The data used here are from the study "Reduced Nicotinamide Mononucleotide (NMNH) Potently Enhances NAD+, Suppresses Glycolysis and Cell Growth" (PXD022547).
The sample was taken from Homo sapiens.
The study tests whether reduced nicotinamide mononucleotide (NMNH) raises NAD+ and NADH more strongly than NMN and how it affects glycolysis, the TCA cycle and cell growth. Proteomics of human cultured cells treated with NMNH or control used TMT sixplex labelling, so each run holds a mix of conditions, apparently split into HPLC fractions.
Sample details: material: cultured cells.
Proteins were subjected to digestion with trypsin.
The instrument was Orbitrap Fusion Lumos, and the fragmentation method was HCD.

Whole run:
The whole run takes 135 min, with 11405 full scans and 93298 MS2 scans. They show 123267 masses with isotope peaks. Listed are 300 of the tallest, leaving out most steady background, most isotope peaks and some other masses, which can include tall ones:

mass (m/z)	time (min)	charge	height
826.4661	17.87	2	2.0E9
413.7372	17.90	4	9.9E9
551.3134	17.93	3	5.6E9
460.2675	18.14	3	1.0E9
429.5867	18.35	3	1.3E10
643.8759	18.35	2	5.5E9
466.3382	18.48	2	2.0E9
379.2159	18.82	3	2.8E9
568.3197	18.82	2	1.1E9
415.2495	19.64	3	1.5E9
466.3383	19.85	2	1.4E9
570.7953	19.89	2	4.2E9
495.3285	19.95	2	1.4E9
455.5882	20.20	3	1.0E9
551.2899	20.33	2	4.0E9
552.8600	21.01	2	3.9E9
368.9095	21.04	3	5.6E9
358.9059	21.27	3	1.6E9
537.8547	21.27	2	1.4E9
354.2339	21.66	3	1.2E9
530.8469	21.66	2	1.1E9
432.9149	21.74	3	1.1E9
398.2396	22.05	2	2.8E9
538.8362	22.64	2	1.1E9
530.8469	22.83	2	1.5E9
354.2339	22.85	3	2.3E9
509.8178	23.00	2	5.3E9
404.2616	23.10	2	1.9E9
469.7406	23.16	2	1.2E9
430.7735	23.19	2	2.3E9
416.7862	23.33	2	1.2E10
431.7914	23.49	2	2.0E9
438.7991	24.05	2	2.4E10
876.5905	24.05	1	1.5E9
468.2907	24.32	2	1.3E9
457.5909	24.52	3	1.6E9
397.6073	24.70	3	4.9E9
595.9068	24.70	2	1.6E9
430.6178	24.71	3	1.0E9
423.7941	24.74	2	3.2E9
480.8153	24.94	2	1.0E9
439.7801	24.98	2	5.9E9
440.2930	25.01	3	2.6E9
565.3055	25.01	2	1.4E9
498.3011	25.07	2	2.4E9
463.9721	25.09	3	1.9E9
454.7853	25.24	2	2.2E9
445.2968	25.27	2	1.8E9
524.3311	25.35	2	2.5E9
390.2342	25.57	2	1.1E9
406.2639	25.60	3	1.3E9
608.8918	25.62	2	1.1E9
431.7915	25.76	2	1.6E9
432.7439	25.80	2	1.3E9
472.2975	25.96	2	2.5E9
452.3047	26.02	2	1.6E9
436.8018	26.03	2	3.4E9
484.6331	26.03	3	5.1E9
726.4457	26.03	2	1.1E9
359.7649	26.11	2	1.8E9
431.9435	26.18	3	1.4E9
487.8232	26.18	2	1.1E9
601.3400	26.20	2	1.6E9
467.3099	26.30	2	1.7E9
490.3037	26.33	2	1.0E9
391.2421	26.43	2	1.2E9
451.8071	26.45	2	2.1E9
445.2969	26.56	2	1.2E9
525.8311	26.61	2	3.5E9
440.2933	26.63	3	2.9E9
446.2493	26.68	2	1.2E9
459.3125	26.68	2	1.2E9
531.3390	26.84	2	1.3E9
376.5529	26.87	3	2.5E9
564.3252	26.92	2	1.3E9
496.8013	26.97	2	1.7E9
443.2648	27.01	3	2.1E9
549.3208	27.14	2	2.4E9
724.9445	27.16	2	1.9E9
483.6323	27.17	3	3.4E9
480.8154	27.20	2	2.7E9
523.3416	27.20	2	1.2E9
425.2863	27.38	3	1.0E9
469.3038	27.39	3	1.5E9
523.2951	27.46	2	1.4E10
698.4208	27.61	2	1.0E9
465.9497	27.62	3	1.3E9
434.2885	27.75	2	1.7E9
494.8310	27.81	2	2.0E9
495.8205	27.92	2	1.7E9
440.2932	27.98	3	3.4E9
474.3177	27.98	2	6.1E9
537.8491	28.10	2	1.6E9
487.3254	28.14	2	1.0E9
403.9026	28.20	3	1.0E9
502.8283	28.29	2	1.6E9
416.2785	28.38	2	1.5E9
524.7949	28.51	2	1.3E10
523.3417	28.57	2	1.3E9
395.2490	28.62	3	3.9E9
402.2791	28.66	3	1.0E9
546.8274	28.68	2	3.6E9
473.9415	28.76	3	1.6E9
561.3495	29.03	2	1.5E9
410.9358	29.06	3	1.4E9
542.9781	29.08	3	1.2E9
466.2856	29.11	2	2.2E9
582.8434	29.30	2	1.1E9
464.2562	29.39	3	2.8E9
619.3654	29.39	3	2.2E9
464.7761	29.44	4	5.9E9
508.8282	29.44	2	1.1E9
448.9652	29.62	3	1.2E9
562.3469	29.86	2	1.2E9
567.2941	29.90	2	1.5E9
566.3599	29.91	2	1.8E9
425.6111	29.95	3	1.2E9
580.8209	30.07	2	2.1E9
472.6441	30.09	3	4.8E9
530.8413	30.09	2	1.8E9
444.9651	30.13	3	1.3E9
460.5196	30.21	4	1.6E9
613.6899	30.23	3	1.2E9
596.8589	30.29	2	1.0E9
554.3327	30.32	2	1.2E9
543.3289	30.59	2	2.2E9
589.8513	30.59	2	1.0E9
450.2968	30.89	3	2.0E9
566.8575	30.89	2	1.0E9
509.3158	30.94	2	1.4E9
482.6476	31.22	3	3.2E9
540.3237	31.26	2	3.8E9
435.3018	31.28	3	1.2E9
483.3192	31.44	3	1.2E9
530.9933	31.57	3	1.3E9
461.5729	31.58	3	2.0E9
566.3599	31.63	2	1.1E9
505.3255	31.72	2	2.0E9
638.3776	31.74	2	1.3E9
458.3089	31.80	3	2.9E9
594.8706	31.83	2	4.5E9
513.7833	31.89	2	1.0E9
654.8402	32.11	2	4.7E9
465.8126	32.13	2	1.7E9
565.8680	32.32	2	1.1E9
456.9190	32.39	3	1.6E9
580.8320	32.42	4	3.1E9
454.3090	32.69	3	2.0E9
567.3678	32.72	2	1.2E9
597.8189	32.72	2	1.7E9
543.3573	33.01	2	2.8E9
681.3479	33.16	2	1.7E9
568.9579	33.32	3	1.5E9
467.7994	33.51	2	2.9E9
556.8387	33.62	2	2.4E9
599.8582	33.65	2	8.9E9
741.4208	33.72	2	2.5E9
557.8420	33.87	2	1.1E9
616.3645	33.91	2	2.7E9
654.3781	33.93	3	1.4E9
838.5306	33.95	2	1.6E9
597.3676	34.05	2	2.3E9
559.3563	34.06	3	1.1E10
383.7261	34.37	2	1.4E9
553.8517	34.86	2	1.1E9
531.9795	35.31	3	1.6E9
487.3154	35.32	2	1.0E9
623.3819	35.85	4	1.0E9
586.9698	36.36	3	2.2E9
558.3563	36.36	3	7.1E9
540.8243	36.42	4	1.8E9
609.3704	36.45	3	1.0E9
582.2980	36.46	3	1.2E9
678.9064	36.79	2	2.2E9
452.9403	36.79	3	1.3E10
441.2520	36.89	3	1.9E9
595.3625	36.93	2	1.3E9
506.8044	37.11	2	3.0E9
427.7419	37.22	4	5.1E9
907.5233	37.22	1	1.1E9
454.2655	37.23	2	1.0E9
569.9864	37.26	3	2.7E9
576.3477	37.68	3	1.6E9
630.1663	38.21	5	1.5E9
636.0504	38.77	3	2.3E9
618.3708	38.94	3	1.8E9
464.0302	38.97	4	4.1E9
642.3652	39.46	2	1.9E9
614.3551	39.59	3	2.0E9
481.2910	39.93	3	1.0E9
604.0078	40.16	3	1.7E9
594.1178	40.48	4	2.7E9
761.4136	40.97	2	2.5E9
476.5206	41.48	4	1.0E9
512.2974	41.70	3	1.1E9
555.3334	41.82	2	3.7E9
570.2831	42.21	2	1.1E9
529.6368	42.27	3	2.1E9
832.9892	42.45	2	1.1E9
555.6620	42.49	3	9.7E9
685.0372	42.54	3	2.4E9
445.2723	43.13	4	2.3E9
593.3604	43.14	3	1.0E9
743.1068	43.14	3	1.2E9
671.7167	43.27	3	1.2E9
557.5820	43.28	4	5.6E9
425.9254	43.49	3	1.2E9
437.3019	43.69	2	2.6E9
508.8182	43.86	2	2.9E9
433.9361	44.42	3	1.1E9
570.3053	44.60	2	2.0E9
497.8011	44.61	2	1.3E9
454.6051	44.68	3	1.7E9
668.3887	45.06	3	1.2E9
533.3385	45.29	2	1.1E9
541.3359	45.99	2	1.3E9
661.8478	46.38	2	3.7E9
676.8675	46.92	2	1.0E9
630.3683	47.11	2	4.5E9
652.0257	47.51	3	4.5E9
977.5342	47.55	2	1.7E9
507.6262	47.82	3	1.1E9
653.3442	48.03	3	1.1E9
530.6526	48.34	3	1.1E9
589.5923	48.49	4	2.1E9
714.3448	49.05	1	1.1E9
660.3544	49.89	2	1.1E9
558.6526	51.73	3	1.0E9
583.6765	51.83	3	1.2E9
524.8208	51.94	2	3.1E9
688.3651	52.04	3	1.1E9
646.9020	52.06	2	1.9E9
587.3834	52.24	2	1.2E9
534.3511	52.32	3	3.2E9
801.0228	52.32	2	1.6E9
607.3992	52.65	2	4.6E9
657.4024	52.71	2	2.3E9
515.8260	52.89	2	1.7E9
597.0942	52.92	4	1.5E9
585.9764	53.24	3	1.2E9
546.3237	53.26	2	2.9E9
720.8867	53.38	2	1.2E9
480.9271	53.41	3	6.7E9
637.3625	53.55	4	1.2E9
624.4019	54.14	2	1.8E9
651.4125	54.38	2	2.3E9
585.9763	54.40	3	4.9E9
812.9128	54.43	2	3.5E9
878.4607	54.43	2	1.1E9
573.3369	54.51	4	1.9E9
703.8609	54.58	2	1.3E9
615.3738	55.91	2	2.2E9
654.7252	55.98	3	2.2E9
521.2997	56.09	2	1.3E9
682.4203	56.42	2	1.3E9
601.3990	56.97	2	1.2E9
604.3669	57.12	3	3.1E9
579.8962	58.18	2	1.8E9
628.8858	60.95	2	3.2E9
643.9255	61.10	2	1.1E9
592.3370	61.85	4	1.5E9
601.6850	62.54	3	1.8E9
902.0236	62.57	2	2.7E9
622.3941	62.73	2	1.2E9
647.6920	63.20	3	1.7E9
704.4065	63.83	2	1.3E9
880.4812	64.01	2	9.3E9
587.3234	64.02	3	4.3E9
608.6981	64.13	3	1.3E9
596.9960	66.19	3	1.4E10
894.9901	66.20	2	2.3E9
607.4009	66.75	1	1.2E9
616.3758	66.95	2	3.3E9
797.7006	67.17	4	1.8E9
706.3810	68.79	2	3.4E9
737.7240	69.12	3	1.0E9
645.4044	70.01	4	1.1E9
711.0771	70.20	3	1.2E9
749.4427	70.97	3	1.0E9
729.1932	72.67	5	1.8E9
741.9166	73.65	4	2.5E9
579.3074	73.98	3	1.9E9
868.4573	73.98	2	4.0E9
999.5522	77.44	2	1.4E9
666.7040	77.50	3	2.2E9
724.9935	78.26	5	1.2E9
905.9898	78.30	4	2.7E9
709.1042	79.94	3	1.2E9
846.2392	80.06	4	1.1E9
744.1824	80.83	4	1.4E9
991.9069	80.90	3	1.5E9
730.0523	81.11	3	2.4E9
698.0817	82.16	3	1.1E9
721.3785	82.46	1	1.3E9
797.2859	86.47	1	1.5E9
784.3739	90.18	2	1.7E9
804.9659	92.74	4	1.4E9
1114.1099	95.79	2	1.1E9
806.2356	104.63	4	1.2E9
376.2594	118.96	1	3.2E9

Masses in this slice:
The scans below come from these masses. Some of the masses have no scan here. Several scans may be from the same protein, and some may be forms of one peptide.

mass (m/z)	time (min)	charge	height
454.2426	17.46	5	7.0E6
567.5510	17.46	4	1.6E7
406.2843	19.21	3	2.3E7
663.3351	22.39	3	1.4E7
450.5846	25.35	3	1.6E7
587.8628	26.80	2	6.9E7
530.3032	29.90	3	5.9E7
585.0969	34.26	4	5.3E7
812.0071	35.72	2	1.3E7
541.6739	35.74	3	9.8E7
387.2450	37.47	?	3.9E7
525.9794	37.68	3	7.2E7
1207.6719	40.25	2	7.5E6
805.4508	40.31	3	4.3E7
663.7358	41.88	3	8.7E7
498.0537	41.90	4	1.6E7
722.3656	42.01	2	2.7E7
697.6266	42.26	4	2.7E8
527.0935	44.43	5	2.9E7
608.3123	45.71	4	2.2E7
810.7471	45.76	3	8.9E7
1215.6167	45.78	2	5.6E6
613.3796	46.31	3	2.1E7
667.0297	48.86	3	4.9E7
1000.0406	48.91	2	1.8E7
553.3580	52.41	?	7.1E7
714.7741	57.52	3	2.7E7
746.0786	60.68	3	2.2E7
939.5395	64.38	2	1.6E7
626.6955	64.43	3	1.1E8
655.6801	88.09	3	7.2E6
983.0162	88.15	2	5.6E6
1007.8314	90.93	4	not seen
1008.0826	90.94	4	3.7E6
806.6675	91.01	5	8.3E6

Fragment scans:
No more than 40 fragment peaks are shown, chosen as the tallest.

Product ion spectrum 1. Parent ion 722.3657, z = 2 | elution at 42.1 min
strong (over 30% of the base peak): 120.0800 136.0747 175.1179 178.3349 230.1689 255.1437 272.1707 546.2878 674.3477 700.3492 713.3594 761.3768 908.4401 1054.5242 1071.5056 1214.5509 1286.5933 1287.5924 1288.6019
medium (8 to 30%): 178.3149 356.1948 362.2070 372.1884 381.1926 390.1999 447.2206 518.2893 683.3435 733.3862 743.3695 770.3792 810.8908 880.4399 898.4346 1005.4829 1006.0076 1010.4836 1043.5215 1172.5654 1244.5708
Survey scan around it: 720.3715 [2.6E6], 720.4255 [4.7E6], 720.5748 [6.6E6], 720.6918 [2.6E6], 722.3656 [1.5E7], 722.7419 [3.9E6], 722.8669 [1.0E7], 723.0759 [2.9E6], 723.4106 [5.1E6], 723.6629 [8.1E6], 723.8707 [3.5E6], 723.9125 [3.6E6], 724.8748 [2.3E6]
Best hit: [TMT6plex]-C[Carbamidomethyl]GVQSFYTPR
How sure: very strong
Annotated peaks:
- 120.0800: immonium F
- 136.0747: immonium Y
- 175.1179: y1
- 230.1689: tag ion
- 255.1437: y2-NH3
- 272.1707: y2
- 356.1948: y3-NH3
- 362.2070: a1
- 372.1884: internal-GVQS
- 390.1999: b1
- 447.2206: b2
- 518.2893: a3
- 546.2878: b3
- 674.3477: b4
- 683.3435: y5
- 713.3594: parent-H2O^2
- 733.3862: a5
- 743.3695: b5-H2O
- 761.3768: b5
- 770.3792: y6
- 898.4346: y7
- 908.4401: b6
- 1054.5242: y9
- 1071.5056: b7
- 1172.5654: b8

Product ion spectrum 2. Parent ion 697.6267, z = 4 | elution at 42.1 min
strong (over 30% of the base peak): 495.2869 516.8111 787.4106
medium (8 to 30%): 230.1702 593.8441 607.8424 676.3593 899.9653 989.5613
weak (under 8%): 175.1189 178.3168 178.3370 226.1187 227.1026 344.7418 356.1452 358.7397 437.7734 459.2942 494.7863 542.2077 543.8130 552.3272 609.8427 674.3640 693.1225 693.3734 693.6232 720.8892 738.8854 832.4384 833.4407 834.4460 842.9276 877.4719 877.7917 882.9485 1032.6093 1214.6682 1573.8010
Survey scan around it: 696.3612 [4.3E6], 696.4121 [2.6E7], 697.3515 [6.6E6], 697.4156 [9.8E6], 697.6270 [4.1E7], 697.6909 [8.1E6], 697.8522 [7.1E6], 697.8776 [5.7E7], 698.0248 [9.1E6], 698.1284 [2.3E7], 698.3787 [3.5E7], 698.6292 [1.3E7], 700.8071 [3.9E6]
Best hit: [TMT6plex]-K[TMT6plex]EASDPQPEEADGGLK[TMT6plex]SWR
How sure: very strong
Annotated peaks:
- 175.1189: y1
- 226.1187: internal-PQ
- 227.1026: internal-PE
- 230.1702: tag ion
- 356.1452: internal-PEE
- 358.7397: b2^2
- 437.7734: b4^2
- 495.2869: b5^2
- 516.8111: y7^2
- 542.2077: internal-PEEAD
- 543.8130: b6^2
- 607.8424: b7^2
- 609.8427: y9^2
- 674.3640: y10^2
- 693.1225: parent-H2O^4
- 693.3734: parent-NH3^4
- 693.6232: parent-NH3^4 M+1
- 720.8892: b9^2
- 738.8854: y11^2
- 787.4106: y12^2
- 842.9276: y13-NH3^2
- 899.9653: y14^2
- 989.5613: b5
- 1032.6093: y7
- 1214.6682: b7

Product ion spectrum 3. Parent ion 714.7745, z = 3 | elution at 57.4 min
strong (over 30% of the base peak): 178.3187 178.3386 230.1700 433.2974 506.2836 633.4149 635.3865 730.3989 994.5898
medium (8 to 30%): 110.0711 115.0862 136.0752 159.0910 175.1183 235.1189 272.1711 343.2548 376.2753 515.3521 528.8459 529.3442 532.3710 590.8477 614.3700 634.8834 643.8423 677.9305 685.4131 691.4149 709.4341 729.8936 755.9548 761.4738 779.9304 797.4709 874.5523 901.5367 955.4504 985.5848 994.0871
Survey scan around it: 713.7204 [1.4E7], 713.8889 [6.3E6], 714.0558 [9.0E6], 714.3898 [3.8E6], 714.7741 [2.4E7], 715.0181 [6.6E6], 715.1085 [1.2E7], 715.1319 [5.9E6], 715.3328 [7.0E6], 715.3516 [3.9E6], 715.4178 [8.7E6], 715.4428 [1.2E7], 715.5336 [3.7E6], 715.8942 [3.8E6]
Best hit: [TMT6plex]-LLK[TMT6plex]GGEPDLQTVGK[TMT6plex]
How sure: very strong
Annotated peaks:
- 230.1700: tag ion
- 343.2548: b1
- 376.2753: y1
- 433.2974: y2
- 528.8459: b6^2
- 529.3442: b6^2 M+1
- 532.3710: y3
- 633.4149: y4
- 634.8834: b8^2
- 761.4738: y5
- 797.4709: b11-NH3^2
- 874.5523: y6

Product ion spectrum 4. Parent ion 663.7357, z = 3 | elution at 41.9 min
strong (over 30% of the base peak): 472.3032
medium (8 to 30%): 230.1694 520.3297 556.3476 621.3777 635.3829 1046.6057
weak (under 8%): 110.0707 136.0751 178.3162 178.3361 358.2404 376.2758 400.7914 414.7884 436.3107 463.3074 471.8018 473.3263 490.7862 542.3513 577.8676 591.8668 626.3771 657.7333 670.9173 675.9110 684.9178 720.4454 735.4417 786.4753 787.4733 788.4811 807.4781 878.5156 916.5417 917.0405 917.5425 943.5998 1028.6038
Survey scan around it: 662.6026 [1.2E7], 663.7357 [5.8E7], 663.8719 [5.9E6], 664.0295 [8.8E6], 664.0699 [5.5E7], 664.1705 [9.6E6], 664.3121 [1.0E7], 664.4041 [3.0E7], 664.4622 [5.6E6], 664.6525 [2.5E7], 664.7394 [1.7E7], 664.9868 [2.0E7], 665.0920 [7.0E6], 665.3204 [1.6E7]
Best hit: [TMT6plex]-QK[TMT6plex]LDPAASVTGSK[TMT6plex]
How sure: very strong
Annotated peaks:
- 230.1694: tag ion
- 376.2758: y1
- 414.7884: b3^2
- 463.3074: y2
- 472.3032: b4^2
- 520.3297: y3
- 556.3476: b6^2
- 591.8668: b7^2
- 621.3777: y4
- 626.3771: b8-H2O^2
- 635.3829: b8^2
- 657.7333: parent-H2O^3
- 675.9110: b9-H2O^2
- 684.9178: b9^2
- 720.4454: y5
- 735.4417: b10^2
- 807.4781: y6
- 878.5156: y7
- 943.5998: b4
- 1028.6038: y9-H2O
- 1046.6057: y9

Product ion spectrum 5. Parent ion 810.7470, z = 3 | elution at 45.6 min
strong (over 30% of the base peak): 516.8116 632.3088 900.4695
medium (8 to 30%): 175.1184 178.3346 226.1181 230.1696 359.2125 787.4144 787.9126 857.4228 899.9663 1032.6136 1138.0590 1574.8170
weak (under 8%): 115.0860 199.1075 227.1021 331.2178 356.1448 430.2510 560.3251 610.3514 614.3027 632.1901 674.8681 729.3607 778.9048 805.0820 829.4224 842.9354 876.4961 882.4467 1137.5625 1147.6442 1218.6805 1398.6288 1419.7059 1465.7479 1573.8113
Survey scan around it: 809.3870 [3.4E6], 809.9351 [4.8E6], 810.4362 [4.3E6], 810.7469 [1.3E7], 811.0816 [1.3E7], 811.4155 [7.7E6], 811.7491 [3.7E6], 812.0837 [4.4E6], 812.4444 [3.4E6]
Relative to scan 2, the neutral mass is about 357.26 Da lighter. Shared peaks include scan 2's y1, y7, y7^2, y12^2 and y14^2. Moved by the same mass: scan 2's b5 to 632.3088 (b4 here), b7 to 857.4228 (b6 here).
Best hit: [TMT6plex]-EASDPQPEEADGGLK[TMT6plex]SWR
How sure: very strong
Annotated peaks:
- 175.1184: y1
- 199.1075: internal-PE-CO
- 226.1181: internal-PQ
- 227.1021: internal-PE
- 230.1696: tag ion
- 331.2178: a1
- 356.1448: internal-PEE
- 359.2125: b1
- 430.2510: b2
- 516.8116: y7^2
- 614.3027: b4-H2O
- 632.3088: b4
- 729.3607: b5
- 778.9048: y12-NH3^2
- 787.4144: y12^2
- 787.9126: y12^2 M+1
- 805.0820: parent-NH3^3
- 829.4224: a6
- 842.9354: y13-NH3^2
- 857.4228: b6
- 899.9663: y14^2
- 900.4695: y14^2 M+1
- 1032.6136: y7
- 1147.6442: y8
- 1218.6805: y9
- 1398.6288: b11
- 1573.8113: y12
- 1574.8170: y12 M+1

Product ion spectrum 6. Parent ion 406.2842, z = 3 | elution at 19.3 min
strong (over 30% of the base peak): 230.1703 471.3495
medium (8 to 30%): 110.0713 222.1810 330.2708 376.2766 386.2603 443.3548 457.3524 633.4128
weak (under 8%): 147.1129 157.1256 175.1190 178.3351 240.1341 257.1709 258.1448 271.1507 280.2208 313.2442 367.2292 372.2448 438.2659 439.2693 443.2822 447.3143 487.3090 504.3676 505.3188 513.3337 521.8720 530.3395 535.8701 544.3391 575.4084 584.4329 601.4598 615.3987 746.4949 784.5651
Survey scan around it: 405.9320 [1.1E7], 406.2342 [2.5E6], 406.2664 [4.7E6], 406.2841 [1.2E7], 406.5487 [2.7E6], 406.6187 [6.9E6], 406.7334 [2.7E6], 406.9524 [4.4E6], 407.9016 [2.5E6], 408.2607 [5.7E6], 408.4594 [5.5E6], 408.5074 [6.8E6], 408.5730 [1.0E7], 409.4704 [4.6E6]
Best hit: LK[TMT6plex]ISLGK[TMT6plex]
How sure: strong
Annotated peaks:
- 230.1703: tag ion
- 240.1341: internal-SLG-H2O
- 258.1448: internal-SLG
- 376.2766: y1
- 443.3548: a2
- 471.3495: b2
- 584.4329: b3
- 615.3987: y4-H2O
- 633.4128: y4
- 746.4949: y5

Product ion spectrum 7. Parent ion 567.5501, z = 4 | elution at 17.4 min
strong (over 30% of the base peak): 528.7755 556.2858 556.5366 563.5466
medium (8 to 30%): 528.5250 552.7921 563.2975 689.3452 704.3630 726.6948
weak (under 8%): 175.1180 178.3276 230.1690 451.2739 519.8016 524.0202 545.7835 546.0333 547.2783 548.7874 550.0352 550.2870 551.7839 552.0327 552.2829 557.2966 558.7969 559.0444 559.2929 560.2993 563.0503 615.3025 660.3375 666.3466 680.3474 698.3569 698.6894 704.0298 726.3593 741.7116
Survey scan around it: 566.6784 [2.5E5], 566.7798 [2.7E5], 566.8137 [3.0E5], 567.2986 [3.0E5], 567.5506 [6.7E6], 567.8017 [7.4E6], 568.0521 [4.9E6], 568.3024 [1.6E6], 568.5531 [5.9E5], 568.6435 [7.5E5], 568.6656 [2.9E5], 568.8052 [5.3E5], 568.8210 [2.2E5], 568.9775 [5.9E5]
Best hit: [TMT6plex]-AQREEEQEHSNK[TMT6plex]APR
How sure: weak
Annotated peaks:
- 175.1180: y1
- 230.1690: tag ion
- 451.2739: y6^2
- 519.8016: y7^2
- 563.0503: parent-H2O^4
- 563.2975: parent-NH3^4
- 563.5466: parent-NH3^4 M+1
- 615.3025: b8^2
- 698.3569: b14^3
- 698.6894: b14^3 M+1
- 704.3630: y10-NH3^2

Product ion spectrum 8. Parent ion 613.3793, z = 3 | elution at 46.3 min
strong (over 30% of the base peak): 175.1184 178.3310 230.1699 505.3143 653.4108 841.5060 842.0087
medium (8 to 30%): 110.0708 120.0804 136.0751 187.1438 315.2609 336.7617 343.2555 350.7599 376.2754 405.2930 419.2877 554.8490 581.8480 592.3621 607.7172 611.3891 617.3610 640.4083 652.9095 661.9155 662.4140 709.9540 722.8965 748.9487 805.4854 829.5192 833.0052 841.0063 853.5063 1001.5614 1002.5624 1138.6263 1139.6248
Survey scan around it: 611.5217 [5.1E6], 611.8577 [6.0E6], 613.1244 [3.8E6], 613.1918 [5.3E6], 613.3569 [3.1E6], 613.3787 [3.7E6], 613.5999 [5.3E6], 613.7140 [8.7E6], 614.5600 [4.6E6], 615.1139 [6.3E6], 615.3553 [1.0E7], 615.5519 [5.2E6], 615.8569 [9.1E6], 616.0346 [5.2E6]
Best hit: [TMT6plex]-LK[TMT6plex]HGDVITIIDR
How sure: very strong
Annotated peaks:
- 110.0708: immonium H
- 175.1184: y1
- 230.1699: tag ion
- 315.2609: a1
- 343.2555: b1
- 350.7599: b2^2
- 419.2877: b3^2
- 505.3143: b5^2
- 554.8490: b6^2
- 611.3891: b7^2
- 617.3610: y5
- 652.9095: b8-H2O^2
- 653.4108: b8-NH3^2
- 661.9155: b8^2
- 662.4140: b8^2 M+1
- 709.9540: b9-NH3^2
- 829.5192: y7
- 1001.5614: y9
- 1002.5624: y9 M+1
- 1138.6263: y10
- 1139.6248: y10 M+1

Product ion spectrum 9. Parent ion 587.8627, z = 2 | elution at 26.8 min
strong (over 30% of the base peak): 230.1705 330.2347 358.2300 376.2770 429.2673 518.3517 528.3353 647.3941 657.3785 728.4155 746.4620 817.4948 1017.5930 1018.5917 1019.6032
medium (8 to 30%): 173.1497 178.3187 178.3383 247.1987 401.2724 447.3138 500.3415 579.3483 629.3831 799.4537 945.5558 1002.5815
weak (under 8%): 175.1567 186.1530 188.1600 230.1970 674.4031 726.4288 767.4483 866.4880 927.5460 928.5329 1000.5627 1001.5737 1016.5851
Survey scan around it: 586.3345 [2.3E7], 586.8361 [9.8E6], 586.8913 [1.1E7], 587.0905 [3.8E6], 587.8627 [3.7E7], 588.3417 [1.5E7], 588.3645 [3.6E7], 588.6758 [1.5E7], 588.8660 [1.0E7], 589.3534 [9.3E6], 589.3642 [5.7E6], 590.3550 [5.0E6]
Best hit: [TMT6plex]-QAVEAAK[TMT6plex]
How sure: very strong
Annotated peaks:
- 230.1705: tag ion
- 330.2347: a1
- 358.2300: b1
- 376.2770: y1
- 401.2724: a2
- 429.2673: b2
- 447.3138: y2
- 500.3415: a3
- 518.3517: y3
- 528.3353: b3
- 579.3483: parent-NH3^2
- 629.3831: y4-H2O
- 647.3941: y4
- 657.3785: b4
- 728.4155: b5
- 746.4620: y5
- 799.4537: b6
- 817.4948: y6

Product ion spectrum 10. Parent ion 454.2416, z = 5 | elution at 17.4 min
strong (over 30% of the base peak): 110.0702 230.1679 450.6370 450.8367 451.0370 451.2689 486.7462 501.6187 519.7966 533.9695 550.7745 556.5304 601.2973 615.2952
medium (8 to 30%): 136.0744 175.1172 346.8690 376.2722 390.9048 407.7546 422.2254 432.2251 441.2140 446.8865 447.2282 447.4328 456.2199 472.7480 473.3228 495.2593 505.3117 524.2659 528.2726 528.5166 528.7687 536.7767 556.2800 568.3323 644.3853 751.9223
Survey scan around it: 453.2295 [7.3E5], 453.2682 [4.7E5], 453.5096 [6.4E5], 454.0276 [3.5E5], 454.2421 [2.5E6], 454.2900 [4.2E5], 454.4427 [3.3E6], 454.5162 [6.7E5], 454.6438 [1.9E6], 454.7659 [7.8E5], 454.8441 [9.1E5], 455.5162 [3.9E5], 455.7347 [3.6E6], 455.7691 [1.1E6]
Best hit: [TMT6plex]-AQREEEQEHSNK[TMT6plex]APR
How sure: very strong
Annotated peaks:
- 110.0702: immonium H
- 175.1172: y1
- 230.1679: tag ion
- 346.8690: y7^3
- 407.7546: y5^2
- 422.2254: b5^2
- 450.6370: parent-H2O^5
- 450.8367: parent-NH3^5
- 451.0370: parent-NH3^5 M+1
- 451.2689: y6^2
- 456.2199: b9^3
- 486.7462: b6^2
- 519.7966: y7^2
- 550.7745: b7^2
- 568.3323: b3-NH3
- 615.2952: b8^2

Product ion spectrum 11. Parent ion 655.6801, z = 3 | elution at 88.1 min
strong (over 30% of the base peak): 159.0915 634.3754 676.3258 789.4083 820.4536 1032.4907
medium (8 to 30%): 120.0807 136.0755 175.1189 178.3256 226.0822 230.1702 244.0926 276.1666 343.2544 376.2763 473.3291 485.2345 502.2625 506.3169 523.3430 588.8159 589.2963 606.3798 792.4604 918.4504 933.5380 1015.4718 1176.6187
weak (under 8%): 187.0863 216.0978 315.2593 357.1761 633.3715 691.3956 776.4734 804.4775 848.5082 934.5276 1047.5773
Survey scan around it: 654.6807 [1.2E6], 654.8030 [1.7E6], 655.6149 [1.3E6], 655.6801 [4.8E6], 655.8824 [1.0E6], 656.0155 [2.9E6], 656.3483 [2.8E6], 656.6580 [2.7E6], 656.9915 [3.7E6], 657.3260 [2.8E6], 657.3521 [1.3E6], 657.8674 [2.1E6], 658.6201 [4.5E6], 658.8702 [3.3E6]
Best hit: [TMT6plex]-IYQWINELSSPETR
How sure: very strong
Annotated peaks:
- 136.0755: immonium Y
- 159.0915: immonium W
- 175.1189: y1
- 216.0978: internal-NE-CO
- 226.0822: internal-NE-H2O
- 230.1702: tag ion
- 244.0926: internal-NE
- 276.1666: y2
- 315.2593: a1
- 343.2544: b1
- 357.1761: internal-INE
- 485.2345: y4-NH3
- 502.2625: y4
- 506.3169: b2
- 589.2963: y5
- 606.3798: a3
- 634.3754: b3
- 676.3258: y6
- 789.4083: y7
- 792.4604: a4
- 820.4536: b4
- 918.4504: y8
- 933.5380: b5
- 1015.4718: y9-NH3
- 1032.4907: y9
- 1047.5773: b6
- 1176.6187: b7

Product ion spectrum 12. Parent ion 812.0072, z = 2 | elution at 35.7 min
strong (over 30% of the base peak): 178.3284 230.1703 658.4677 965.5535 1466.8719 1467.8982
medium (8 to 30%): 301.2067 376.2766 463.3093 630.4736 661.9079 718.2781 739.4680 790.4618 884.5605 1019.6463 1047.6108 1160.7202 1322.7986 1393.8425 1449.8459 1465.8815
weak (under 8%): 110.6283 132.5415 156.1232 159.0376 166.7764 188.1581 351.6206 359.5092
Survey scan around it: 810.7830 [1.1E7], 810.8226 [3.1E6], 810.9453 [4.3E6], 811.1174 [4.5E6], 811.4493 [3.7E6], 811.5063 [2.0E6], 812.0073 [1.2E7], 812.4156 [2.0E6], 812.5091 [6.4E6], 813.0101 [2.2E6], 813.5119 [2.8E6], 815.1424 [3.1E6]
Best hit: [TMT6plex]-AK[TMT6plex]PEYISK[TMT6plex]
How sure: very strong
Annotated peaks:
- 230.1703: tag ion
- 301.2067: b1
- 376.2766: y1
- 463.3093: y2
- 630.4736: a2
- 658.4677: b2
- 661.9079: y7^2
- 739.4680: y4
- 884.5605: b4
- 965.5535: y6
- 1047.6108: b5
- 1160.7202: b6
- 1322.7986: y7

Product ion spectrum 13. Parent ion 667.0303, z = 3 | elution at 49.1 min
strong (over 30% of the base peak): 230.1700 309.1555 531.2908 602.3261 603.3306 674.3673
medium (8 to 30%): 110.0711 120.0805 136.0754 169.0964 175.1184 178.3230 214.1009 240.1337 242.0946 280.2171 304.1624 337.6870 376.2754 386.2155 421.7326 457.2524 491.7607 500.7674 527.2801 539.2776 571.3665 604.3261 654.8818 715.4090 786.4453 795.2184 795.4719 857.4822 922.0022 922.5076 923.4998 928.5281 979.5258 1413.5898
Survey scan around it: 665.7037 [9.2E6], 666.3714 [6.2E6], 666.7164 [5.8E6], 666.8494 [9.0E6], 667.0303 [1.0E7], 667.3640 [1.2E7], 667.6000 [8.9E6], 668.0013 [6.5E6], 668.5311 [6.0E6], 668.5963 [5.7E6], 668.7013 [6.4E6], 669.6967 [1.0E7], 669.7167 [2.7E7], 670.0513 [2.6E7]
Best hit: [TMT6plex]-SGASAAPAASAAAALAPSATR
How sure: strong
Annotated peaks:
- 169.0964: internal-AP
- 175.1184: y1
- 230.1700: tag ion
- 240.1337: internal-AAP
- 531.2908: y5
- 602.3261: y6
- 603.3306: b5
- 674.3673: b6
- 715.4090: y7
- 786.4453: y8
- 857.4822: y9
- 928.5281: y10

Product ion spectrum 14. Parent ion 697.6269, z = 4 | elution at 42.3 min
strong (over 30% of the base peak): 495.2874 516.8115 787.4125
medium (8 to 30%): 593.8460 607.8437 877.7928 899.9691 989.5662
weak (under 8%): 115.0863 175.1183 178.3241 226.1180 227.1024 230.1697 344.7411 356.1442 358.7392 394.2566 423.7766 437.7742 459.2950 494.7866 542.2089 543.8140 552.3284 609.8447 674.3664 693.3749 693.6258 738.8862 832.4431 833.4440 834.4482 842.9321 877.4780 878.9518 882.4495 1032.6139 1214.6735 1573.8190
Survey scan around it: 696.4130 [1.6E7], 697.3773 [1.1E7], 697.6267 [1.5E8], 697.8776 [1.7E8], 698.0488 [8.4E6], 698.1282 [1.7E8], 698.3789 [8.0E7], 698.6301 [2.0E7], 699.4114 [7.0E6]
The same precursor as scan 2 and at about the same time. Shared peaks include scan 2's y1, y7, y7^2, y9^2, y10^2, y11^2, y12^2 and y14^2.
Best hit: [TMT6plex]-K[TMT6plex]EASDPQPEEADGGLK[TMT6plex]SWR
How sure: very strong
Annotated peaks:
- 175.1183: y1
- 226.1180: internal-PQ
- 227.1024: internal-PE
- 230.1697: tag ion
- 356.1442: internal-PEE
- 358.7392: b2^2
- 394.2566: b3^2
- 437.7742: b4^2
- 495.2874: b5^2
- 516.8115: y7^2
- 542.2089: internal-PEEAD
- 543.8140: b6^2
- 607.8437: b7^2
- 609.8447: y9^2
- 674.3664: y10^2
- 693.3749: parent-NH3^4
- 693.6258: parent-NH3^4 M+1
- 738.8862: y11^2
- 787.4125: y12^2
- 842.9321: y13-NH3^2
- 899.9691: y14^2
- 989.5662: b5
- 1032.6139: y7
- 1214.6735: b7
- 1573.8190: y12

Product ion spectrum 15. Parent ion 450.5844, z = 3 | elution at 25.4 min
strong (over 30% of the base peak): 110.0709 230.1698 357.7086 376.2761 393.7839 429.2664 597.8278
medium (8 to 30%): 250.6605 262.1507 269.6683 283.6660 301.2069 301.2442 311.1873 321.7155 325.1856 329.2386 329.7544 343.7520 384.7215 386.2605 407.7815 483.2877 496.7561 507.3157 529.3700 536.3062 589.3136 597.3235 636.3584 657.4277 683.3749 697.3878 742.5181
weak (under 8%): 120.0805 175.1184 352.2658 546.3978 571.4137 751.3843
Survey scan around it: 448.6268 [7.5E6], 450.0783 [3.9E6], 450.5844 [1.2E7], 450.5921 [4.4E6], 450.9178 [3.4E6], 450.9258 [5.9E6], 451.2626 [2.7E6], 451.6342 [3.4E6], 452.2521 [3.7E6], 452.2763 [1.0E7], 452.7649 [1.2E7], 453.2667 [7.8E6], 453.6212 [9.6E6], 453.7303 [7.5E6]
Best hit: [TMT6plex]-AQHTFC[Carbamidomethyl]K[TMT6plex]
How sure: moderate
Annotated peaks:
- 110.0709: immonium H
- 120.0805: immonium F
- 230.1698: tag ion
- 283.6660: b3^2
- 301.2069: b1
- 325.1856: b4-H2O^2
- 376.2761: y1
- 429.2664: b2
- 536.3062: y2
- 683.3749: y3

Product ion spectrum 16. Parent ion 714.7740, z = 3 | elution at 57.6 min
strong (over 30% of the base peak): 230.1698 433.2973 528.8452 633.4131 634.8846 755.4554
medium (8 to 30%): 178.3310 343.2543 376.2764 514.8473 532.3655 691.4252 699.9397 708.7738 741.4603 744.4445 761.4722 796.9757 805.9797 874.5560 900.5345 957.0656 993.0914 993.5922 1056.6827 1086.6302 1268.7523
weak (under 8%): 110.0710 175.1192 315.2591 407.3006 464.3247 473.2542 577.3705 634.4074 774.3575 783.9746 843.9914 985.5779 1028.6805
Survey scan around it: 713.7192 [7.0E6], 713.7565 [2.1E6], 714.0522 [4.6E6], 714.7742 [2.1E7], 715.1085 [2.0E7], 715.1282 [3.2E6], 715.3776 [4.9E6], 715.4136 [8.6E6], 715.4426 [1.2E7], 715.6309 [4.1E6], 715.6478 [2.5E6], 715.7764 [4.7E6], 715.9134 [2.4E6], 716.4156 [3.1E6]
Same precursor as scan 3 and at about the same time. Recurring here: scan 3's b6^2, b8^2, y1, y2, y3, y4, y5 and y6.
Best hit: [TMT6plex]-LLK[TMT6plex]GGEPDLQTVGK[TMT6plex]
How sure: very strong
Annotated peaks:
- 230.1698: tag ion
- 315.2591: a1
- 343.2543: b1
- 376.2764: y1
- 407.3006: b3^2
- 433.2973: y2
- 464.3247: b5^2
- 528.8452: b6^2
- 532.3655: y3
- 577.3705: b7^2
- 633.4131: y4
- 634.8846: b8^2
- 691.4252: b9^2
- 708.7738: parent-H2O^3
- 744.4445: y5-NH3
- 755.4554: b10^2
- 761.4722: y5
- 796.9757: b11-H2O^2
- 805.9797: b11^2
- 843.9914: y12^2
- 874.5560: y6
- 900.5345: y13^2
- 1028.6805: a6
- 1056.6827: b6
- 1086.6302: y8
- 1268.7523: b8

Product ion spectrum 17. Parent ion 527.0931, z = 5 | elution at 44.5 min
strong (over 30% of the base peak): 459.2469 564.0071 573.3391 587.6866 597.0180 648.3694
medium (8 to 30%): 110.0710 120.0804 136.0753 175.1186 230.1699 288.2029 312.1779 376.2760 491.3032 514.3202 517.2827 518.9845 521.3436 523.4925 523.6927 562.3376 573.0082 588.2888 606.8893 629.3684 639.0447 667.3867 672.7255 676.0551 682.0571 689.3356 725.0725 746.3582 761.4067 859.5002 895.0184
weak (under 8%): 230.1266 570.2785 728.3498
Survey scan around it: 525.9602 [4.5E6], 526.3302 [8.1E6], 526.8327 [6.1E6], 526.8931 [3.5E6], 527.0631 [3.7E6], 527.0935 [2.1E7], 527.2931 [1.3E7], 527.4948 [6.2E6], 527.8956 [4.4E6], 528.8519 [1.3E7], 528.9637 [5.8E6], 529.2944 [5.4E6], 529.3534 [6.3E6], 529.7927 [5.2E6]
Best hit: [TMT6plex]-VNALIK[TMT6plex]DREGYAPGTEFHR
How sure: very strong
Annotated peaks:
- 110.0710: immonium H
- 120.0804: immonium F
- 136.0753: immonium Y
- 175.1186: y1
- 230.1266: y3^2
- 230.1699: tag ion
- 312.1779: y2
- 459.2469: y3
- 514.3202: b3
- 518.9845: b10^3
- 523.4925: parent-H2O^5
- 523.6927: parent-NH3^5
- 570.2785: y4-H2O
- 573.3391: b11^3
- 588.2888: y4
- 597.0180: b12^3
- 606.8893: b7^2
- 629.3684: b13^3
- 648.3694: b14^3
- 682.0571: b15^3
- 689.3356: y5
- 725.0725: b16^3
- 728.3498: y6-H2O
- 746.3582: y6
- 859.5002: b11^2
- 895.0184: b12^2

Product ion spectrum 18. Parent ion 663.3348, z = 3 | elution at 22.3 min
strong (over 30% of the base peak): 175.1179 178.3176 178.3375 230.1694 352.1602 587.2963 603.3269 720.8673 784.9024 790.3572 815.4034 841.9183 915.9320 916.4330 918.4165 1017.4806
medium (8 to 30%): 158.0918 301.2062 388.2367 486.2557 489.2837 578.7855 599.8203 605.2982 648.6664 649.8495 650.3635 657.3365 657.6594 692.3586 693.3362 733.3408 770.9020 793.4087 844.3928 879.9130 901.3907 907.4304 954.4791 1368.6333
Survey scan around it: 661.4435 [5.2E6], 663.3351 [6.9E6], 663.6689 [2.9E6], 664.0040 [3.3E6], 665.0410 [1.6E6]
Best hit: [TMT6plex]-ASTNPDRVQGAGGQNMR
How sure: very strong
Annotated peaks:
- 158.0918: y1-NH3
- 175.1179: y1
- 230.1694: tag ion
- 301.2062: b1
- 388.2367: b2
- 486.2557: b7^2
- 489.2837: b3
- 578.7855: y11-NH3^2
- 587.2963: y11^2
- 599.8203: b9^2
- 603.3269: b4
- 657.6594: parent-NH3^3
- 692.3586: b12^2
- 693.3362: y13^2
- 720.8673: b13^2
- 733.3408: y7
- 784.9024: b14^2
- 790.3572: y8
- 815.4034: b6
- 841.9183: b15^2
- 844.3928: y16^2
- 901.3907: y9-NH3
- 907.4304: b16^2
- 918.4165: y9
- 954.4791: b7-NH3
- 1017.4806: y10
- 1368.6333: y13-NH3

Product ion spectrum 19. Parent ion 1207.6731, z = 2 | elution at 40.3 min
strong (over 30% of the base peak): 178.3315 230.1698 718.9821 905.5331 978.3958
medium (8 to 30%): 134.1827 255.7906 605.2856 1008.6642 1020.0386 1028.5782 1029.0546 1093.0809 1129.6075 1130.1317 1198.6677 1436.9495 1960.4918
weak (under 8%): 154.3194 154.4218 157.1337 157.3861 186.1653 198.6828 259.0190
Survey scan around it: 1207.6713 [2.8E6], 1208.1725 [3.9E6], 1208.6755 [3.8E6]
Best hit: [TMT6plex]-EMDEEDK[TMT6plex]AFK[TMT6plex]QK[TMT6plex]
How sure: strong
Annotated peaks:
- 230.1698: tag ion
- 605.2856: b3
- 718.9821: y6^2
- 905.5331: y9^2
- 978.3958: b6
- 1008.6642: y4
- 1020.0386: b11^2
- 1028.5782: y11^2
- 1198.6677: parent-H2O^2
- 1436.9495: y6

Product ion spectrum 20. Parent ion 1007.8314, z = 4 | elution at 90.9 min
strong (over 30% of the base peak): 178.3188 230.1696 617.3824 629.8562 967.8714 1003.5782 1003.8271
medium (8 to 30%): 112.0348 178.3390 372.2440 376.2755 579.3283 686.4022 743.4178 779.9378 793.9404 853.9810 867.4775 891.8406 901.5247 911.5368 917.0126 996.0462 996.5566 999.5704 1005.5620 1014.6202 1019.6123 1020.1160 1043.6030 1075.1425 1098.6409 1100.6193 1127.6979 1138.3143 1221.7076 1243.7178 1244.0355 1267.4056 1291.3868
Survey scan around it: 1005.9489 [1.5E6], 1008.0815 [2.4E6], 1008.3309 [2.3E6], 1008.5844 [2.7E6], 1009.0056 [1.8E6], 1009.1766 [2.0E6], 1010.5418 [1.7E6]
Best hit: [TMT6plex]-AAVGEEK[TMT6plex]DINTFVGTPVEK[TMT6plex]LDLLGNLPGSK[TMT6plex]
How sure: strong
Annotated peaks:
- 230.1696: tag ion
- 372.2440: b2
- 376.2755: y1
- 617.3824: y4
- 629.8562: b8^2
- 686.4022: b9^2
- 743.4178: b10^2
- 793.9404: b11^2
- 867.4775: b12^2
- 891.8406: b19^3
- 901.5247: y7
- 911.5368: internal-PVEK[TMT6plex]LD
- 917.0126: b13^2
- 967.8714: b21^3
- 996.0462: b15^2
- 996.5566: b15^2 M+1
- 1003.5782: parent-NH3^4
- 1003.8271: parent-NH3^4 M+1
- 1005.5620: b22^3
- 1014.6202: y8
- 1019.6123: y15^2
- 1020.1160: y15^2 M+1
- 1098.6409: y17^2
- 1127.6979: y9
- 1221.7076: y19^2

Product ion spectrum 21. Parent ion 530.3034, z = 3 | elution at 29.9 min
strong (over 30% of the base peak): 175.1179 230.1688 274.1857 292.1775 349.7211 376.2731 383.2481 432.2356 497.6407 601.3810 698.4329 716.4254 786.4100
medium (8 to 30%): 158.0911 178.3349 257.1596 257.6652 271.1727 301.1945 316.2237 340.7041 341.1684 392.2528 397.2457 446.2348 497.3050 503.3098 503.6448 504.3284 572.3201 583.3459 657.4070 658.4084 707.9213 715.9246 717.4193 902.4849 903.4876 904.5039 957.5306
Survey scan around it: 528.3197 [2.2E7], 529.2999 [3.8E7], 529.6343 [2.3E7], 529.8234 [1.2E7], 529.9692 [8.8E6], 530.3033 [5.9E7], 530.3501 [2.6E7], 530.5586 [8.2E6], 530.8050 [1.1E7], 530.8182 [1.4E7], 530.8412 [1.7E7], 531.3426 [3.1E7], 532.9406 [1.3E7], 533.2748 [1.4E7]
Best hit: not identified

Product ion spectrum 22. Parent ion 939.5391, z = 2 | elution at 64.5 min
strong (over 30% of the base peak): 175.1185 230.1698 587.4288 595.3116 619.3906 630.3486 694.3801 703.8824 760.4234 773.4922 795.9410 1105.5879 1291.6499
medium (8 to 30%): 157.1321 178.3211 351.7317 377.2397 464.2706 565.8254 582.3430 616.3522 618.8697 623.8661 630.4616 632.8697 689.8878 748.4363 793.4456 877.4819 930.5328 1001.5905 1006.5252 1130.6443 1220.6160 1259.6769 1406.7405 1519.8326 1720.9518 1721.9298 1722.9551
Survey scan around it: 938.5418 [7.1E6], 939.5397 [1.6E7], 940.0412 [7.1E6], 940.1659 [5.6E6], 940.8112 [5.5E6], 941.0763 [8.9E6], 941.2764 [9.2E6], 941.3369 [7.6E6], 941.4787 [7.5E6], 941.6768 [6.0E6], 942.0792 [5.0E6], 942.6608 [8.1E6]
Best hit: [TMT6plex]-K[TMT6plex]ADVEEEFLALR
How sure: very strong
Annotated peaks:
- 175.1185: y1
- 230.1698: tag ion
- 565.8254: b6^2
- 587.4288: b1
- 619.3906: y5
- 630.3486: b7^2
- 630.4616: a2
- 703.8824: b8^2
- 748.4363: y6
- 760.4234: b9^2
- 773.4922: b3
- 795.9410: b10^2
- 877.4819: y7
- 930.5328: parent-H2O^2
- 1001.5905: b5
- 1006.5252: y8
- 1105.5879: y9
- 1130.6443: b6
- 1220.6160: y10
- 1259.6769: b7
- 1291.6499: y11
- 1406.7405: b8
- 1519.8326: b9

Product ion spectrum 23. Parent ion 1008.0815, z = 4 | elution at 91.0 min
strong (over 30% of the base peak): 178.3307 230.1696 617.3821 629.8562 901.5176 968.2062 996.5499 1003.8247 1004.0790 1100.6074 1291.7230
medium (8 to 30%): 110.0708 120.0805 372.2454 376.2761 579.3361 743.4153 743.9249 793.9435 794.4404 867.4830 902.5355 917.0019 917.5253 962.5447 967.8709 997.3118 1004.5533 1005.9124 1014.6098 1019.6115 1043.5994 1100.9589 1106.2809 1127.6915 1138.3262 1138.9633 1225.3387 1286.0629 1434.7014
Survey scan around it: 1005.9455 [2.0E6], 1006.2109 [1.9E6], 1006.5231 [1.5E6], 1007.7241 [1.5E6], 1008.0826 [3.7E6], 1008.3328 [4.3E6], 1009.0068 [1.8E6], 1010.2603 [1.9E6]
Best hit: [TMT6plex]-AAVGEEK[TMT6plex]DINTFVGTPVEK[TMT6plex]LDLLGNLPGSK[TMT6plex] with an M+1 precursor
How sure: strong
Annotated peaks:
- 120.0805: immonium F
- 230.1696: tag ion
- 372.2454: b2
- 376.2761: y1
- 617.3821: y4
- 629.8562: b8^2
- 743.4153: b10^2
- 793.9435: b11^2
- 794.4404: b11^2 M+1
- 867.4830: b12^2
- 901.5176: y7
- 917.0019: b13^2
- 962.5447: y23^3
- 967.8709: b21^3
- 968.2062: b21^3 M+1
- 1014.6098: y8
- 1019.6115: y15^2
- 1127.6915: y9

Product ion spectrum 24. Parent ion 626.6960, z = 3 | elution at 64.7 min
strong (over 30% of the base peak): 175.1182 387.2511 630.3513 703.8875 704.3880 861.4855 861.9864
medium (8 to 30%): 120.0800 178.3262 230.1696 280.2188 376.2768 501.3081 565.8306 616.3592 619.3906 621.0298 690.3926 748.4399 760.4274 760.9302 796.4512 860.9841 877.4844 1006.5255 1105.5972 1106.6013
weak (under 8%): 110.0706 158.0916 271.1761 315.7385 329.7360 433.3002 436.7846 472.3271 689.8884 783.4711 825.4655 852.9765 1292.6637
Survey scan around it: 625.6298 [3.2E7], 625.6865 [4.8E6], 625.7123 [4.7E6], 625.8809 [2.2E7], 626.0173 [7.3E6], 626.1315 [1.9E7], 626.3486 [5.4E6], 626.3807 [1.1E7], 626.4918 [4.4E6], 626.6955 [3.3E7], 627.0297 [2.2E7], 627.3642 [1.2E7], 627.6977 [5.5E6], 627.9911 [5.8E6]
The same neutral mass as scan 22, at another charge and at about the same time. Recurring here: scan 22's b8^2, b9^2, y1, y5, y6, y7, y8 and y9.
Best hit: [TMT6plex]-K[TMT6plex]ADVEEEFLALR
How sure: very strong
Annotated peaks:
- 120.0800: immonium F
- 158.0916: y1-NH3
- 175.1182: y1
- 230.1696: tag ion
- 271.1761: y2-NH3
- 329.7360: b2^2
- 387.2511: b3^2
- 436.7846: b4^2
- 472.3271: y4
- 501.3081: b5^2
- 565.8306: b6^2
- 619.3906: y5
- 621.0298: parent-NH3^3
- 630.3513: b7^2
- 703.8875: b8^2
- 704.3880: b8^2 M+1
- 748.4399: y6
- 760.4274: b9^2
- 760.9302: b9^2 M+1
- 877.4844: y7
- 1006.5255: y8
- 1105.5972: y9
- 1106.6013: y9 M+1

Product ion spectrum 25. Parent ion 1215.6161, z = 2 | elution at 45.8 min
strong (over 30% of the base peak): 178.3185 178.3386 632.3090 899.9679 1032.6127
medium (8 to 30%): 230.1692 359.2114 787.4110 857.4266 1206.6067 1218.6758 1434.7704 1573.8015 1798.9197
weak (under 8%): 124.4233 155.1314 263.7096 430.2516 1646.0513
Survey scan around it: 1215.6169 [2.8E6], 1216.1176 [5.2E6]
The same neutral mass as scan 5, in a different charge state and at about the same time. The peaks in common include scan 5's b2, b4, b6, y7, y9, y12, y12^2 and y14^2.
Best hit: [TMT6plex]-EASDPQPEEADGGLK[TMT6plex]SWR
How sure: strong
Annotated peaks:
- 230.1692: tag ion
- 359.2114: b1
- 430.2516: b2
- 632.3090: b4
- 787.4110: y12^2
- 857.4266: b6
- 899.9679: y14^2
- 1032.6127: y7
- 1206.6067: parent-H2O^2
- 1218.6758: y9
- 1573.8015: y12
- 1798.9197: y14

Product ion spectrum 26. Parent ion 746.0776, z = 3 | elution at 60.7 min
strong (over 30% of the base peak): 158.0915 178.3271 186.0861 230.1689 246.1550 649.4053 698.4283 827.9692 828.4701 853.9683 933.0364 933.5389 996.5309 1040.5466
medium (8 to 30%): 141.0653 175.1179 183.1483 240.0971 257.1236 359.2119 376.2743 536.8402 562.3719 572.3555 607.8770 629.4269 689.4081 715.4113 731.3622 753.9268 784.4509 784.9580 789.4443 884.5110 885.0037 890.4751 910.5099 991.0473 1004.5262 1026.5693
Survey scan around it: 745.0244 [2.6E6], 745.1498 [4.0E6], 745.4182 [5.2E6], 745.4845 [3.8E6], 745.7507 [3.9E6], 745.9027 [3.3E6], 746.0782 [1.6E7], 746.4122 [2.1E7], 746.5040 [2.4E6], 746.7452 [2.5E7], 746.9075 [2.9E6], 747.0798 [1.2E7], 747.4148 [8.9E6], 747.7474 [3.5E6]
Best hit: NAADPISGDFK[TMT6plex]EISSVK[TMT6plex]
How sure: very strong
Annotated peaks:
- 158.0915: a2
- 186.0861: b2
- 230.1689: tag ion
- 240.0971: b3-NH3
- 257.1236: b3
- 376.2743: y1
- 562.3719: y3
- 649.4053: y4
- 698.4283: y8^2
- 784.4509: y10^2
- 784.9580: y10^2 M+1
- 827.9692: y11^2
- 828.4701: y11^2 M+1
- 884.5110: y12^2
- 933.0364: y13^2
- 933.5389: y13^2 M+1

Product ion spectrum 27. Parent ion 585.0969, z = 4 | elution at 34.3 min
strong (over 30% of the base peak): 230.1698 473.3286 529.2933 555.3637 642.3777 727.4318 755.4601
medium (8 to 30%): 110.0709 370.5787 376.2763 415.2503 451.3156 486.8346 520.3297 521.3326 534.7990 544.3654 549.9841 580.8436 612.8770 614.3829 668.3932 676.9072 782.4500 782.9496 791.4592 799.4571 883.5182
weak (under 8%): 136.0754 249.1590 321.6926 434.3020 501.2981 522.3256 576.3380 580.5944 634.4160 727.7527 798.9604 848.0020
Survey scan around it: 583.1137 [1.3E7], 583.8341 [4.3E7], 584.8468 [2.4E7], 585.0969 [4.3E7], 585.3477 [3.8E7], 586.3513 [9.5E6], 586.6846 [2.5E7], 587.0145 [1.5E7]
Best hit: [TMT6plex]-GQNLLQTQDHAK[TMT6plex]APK[TMT6plex] with an M+1 precursor
How sure: very strong
Annotated peaks:
- 110.0709: immonium H
- 230.1698: tag ion
- 370.5787: y6^3
- 376.2763: y1
- 415.2503: b2
- 451.3156: y4^2
- 473.3286: y2
- 486.8346: y5^2
- 501.2981: a3
- 529.2933: b3
- 544.3654: y3
- 555.3637: y6^2
- 580.5944: parent-NH3^4
- 580.8436: parent-NH3^4 M+1
- 612.8770: y7^2
- 614.3829: a4
- 642.3777: b4
- 668.3932: y8-NH3^2
- 676.9072: y8^2
- 727.4318: y9^2
- 755.4601: b5
- 782.4500: y10-H2O^2
- 782.9496: y10-NH3^2
- 791.4592: y10^2
- 848.0020: y11^2
- 883.5182: b6

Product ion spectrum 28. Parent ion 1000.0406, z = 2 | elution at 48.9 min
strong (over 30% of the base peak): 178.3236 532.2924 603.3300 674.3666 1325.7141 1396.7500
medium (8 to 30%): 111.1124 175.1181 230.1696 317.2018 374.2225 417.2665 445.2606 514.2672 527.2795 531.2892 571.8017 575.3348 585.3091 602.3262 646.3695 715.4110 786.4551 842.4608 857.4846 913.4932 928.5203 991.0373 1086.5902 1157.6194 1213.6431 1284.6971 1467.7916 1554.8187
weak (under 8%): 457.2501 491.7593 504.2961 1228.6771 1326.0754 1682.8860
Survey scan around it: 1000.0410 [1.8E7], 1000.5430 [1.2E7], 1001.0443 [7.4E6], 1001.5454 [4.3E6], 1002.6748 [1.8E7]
Same neutral mass as scan 13, at another charge and at about the same time. Recurring here: that scan's b6, y1, y5, y6, y7, y8, y9 and y10.
Best hit: [TMT6plex]-SGASAAPAASAAAALAPSATR
How sure: very strong
Annotated peaks:
- 175.1181: y1
- 230.1696: tag ion
- 317.2018: b1
- 374.2225: b2
- 417.2665: a3
- 445.2606: b3
- 504.2961: a4
- 514.2672: y5-NH3
- 531.2892: y5
- 532.2924: b4
- 575.3348: a5
- 602.3262: y6
- 603.3300: b5
- 646.3695: a6
- 674.3666: b6
- 715.4110: y7
- 786.4551: y8
- 842.4608: b8
- 857.4846: y9
- 913.4932: b9
- 928.5203: y10
- 991.0373: parent-H2O^2
- 1086.5902: y12
- 1157.6194: y13
- 1213.6431: b13
- 1228.6771: y14
- 1325.7141: y15
- 1396.7500: y16
- 1467.7916: y17
- 1554.8187: y18
- 1682.8860: y20

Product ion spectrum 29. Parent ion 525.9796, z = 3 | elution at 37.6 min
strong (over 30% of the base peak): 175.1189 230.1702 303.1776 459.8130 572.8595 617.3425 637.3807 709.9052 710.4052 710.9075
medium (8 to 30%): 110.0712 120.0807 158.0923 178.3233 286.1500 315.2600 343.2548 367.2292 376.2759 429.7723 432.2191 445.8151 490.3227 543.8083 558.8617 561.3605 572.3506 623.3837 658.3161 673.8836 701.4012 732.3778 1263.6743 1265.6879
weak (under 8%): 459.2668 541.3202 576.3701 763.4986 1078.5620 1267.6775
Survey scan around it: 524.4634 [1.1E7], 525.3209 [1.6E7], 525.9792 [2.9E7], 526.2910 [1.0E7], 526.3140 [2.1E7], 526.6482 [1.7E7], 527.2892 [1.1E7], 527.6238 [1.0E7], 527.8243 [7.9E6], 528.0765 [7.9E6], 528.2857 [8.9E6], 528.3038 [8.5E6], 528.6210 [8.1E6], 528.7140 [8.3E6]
Best hit: [TMT6plex]-IFAK[TMT6plex]PEEQR
How sure: very strong
Annotated peaks:
- 120.0807: immonium F
- 158.0923: y1-NH3
- 175.1189: y1
- 230.1702: tag ion
- 286.1500: y2-NH3
- 303.1776: y2
- 315.2600: a1
- 343.2548: b1
- 432.2191: y3
- 459.8130: b4^2
- 490.3227: b2
- 543.8083: y7^2
- 561.3605: b3
- 572.8595: b6^2
- 576.3701: internal-FAK[TMT6plex]
- 617.3425: y8^2
- 637.3807: b7^2
- 658.3161: y5

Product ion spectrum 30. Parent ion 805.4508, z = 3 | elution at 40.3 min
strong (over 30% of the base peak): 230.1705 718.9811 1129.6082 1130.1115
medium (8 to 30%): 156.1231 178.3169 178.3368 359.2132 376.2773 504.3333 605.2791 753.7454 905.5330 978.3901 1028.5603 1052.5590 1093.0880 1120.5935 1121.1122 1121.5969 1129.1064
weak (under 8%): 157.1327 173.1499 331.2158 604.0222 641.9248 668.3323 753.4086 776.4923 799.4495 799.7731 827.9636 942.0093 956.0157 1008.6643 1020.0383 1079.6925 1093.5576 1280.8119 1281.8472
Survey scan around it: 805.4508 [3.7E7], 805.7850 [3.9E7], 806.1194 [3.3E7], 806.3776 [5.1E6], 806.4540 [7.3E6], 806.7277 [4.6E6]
The same neutral mass as scan 19, in a different charge state and at about the same time. Recurring here: scan 19's b3, b6, b11^2, y4, y6^2, y9^2 and y11^2.
Best hit: [TMT6plex]-EMDEEDK[TMT6plex]AFK[TMT6plex]QK[TMT6plex]
How sure: very strong
Annotated peaks:
- 230.1705: tag ion
- 331.2158: a1
- 359.2132: b1
- 376.2773: y1
- 504.3333: y2
- 604.0222: y9^3
- 605.2791: b3
- 668.3323: b7^2
- 718.9811: y6^2
- 776.4923: y7^2
- 799.4495: parent-H2O^3
- 799.7731: parent-NH3^3
- 905.5330: y9^2
- 956.0157: b10^2
- 978.3901: b6
- 1008.6643: y4
- 1020.0383: b11^2
- 1028.5603: y11^2
- 1079.6925: y5

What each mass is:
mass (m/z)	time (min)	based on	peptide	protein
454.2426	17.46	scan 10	[TMT6plex]-AQREEEQEHSNK[TMT6plex]APR	GNL2
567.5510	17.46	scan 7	[TMT6plex]-AQREEEQEHSNK[TMT6plex]APR (uncertain)	GNL2, if the peptide is right
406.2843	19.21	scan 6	LK[TMT6plex]ISLGK[TMT6plex]	MKI67 (or a close relative)
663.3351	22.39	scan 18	[TMT6plex]-ASTNPDRVQGAGGQNMR	GNL2
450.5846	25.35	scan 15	[TMT6plex]-AQHTFC[Carbamidomethyl]K[TMT6plex] (uncertain)	CENPV, if the peptide is right
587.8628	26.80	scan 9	[TMT6plex]-QAVEAAK[TMT6plex]	MRPS22
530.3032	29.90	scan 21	unassigned	-
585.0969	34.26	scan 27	[TMT6plex]-GQNLLQTQDHAK[TMT6plex]APK[TMT6plex] with an M+1 precursor	MKI67
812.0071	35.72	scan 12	[TMT6plex]-AK[TMT6plex]PEYISK[TMT6plex]	GNL2
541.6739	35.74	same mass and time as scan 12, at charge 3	[TMT6plex]-AK[TMT6plex]PEYISK[TMT6plex]	GNL2
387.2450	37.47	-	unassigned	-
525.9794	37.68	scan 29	[TMT6plex]-IFAK[TMT6plex]PEEQR	GNL2
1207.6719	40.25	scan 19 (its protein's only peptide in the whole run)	[TMT6plex]-EMDEEDK[TMT6plex]AFK[TMT6plex]QK[TMT6plex]	TMA7 (rests on one peptide)
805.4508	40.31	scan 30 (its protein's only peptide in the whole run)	[TMT6plex]-EMDEEDK[TMT6plex]AFK[TMT6plex]QK[TMT6plex]	TMA7 (rests on one peptide)
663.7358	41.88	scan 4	[TMT6plex]-QK[TMT6plex]LDPAASVTGSK[TMT6plex]	MKI67
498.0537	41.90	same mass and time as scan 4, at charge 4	[TMT6plex]-QK[TMT6plex]LDPAASVTGSK[TMT6plex]	MKI67
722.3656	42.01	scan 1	[TMT6plex]-C[Carbamidomethyl]GVQSFYTPR	CENPV
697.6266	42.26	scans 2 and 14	[TMT6plex]-K[TMT6plex]EASDPQPEEADGGLK[TMT6plex]SWR	CAPZA1
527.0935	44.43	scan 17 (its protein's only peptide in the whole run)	[TMT6plex]-VNALIK[TMT6plex]DREGYAPGTEFHR	CASP2 (rests on one peptide)
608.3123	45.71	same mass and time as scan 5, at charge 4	[TMT6plex]-EASDPQPEEADGGLK[TMT6plex]SWR	CAPZA1
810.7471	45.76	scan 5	[TMT6plex]-EASDPQPEEADGGLK[TMT6plex]SWR	CAPZA1
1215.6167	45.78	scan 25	[TMT6plex]-EASDPQPEEADGGLK[TMT6plex]SWR	CAPZA1
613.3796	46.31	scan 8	[TMT6plex]-LK[TMT6plex]HGDVITIIDR	MKI67
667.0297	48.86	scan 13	[TMT6plex]-SGASAAPAASAAAALAPSATR	CENPV
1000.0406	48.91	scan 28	[TMT6plex]-SGASAAPAASAAAALAPSATR	CENPV
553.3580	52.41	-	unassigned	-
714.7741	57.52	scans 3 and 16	[TMT6plex]-LLK[TMT6plex]GGEPDLQTVGK[TMT6plex]	GNL2
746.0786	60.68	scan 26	NAADPISGDFK[TMT6plex]EISSVK[TMT6plex]	MKI67
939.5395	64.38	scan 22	[TMT6plex]-K[TMT6plex]ADVEEEFLALR	MKI67
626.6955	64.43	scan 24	[TMT6plex]-K[TMT6plex]ADVEEEFLALR	MKI67
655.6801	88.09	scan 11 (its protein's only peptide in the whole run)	[TMT6plex]-IYQWINELSSPETR	CNOT9 (rests on one peptide)
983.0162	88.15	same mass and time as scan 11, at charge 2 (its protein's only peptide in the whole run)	[TMT6plex]-IYQWINELSSPETR	CNOT9 (rests on one peptide)
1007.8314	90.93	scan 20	[TMT6plex]-AAVGEEK[TMT6plex]DINTFVGTPVEK[TMT6plex]LDLLGNLPGSK[TMT6plex]	MKI67
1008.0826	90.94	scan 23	[TMT6plex]-AAVGEEK[TMT6plex]DINTFVGTPVEK[TMT6plex]LDLLGNLPGSK[TMT6plex] with an M+1 precursor	MKI67
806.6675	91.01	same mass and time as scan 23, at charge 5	[TMT6plex]-AAVGEEK[TMT6plex]DINTFVGTPVEK[TMT6plex]LDLLGNLPGSK[TMT6plex] with an M+1 precursor	MKI67

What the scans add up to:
- Scans 1, 13 and 28: 2 peptides of Centromere protein V (CENPV, Q7Z7K6). These scans cover residues 21-41 and 219-228 of its 275 residues. Scan 15 may belong here too.
- Scans 2, 5, 14 and 25: 2 peptides of F-actin-capping protein subunit alpha-1 (CAPZA1, P52907). These scans cover residues 103-121 of its 286 residues.
- Scans 3, 10, 12, 16, 18 and 29: 5 peptides of Nucleolar GTP-binding protein 2 (GNL2, Q13823). These scans cover residues 17-33, 401-408, 432-445, 632-640 and 661-675 of its 731 residues. Scan 7 may belong here too.
- Scans 4, 6, 8, 20, 22, 23, 24, 26 and 27: 7 peptides of Proliferation marker protein Ki-67 (MKI67, P46013). These scans cover residues 82-93, 194-210, 982-996, 1153-1164, 1440-1452, 1909-1938 and 1999-2005 of its 3256 residues. 1 of the peptides could also come from a close relative.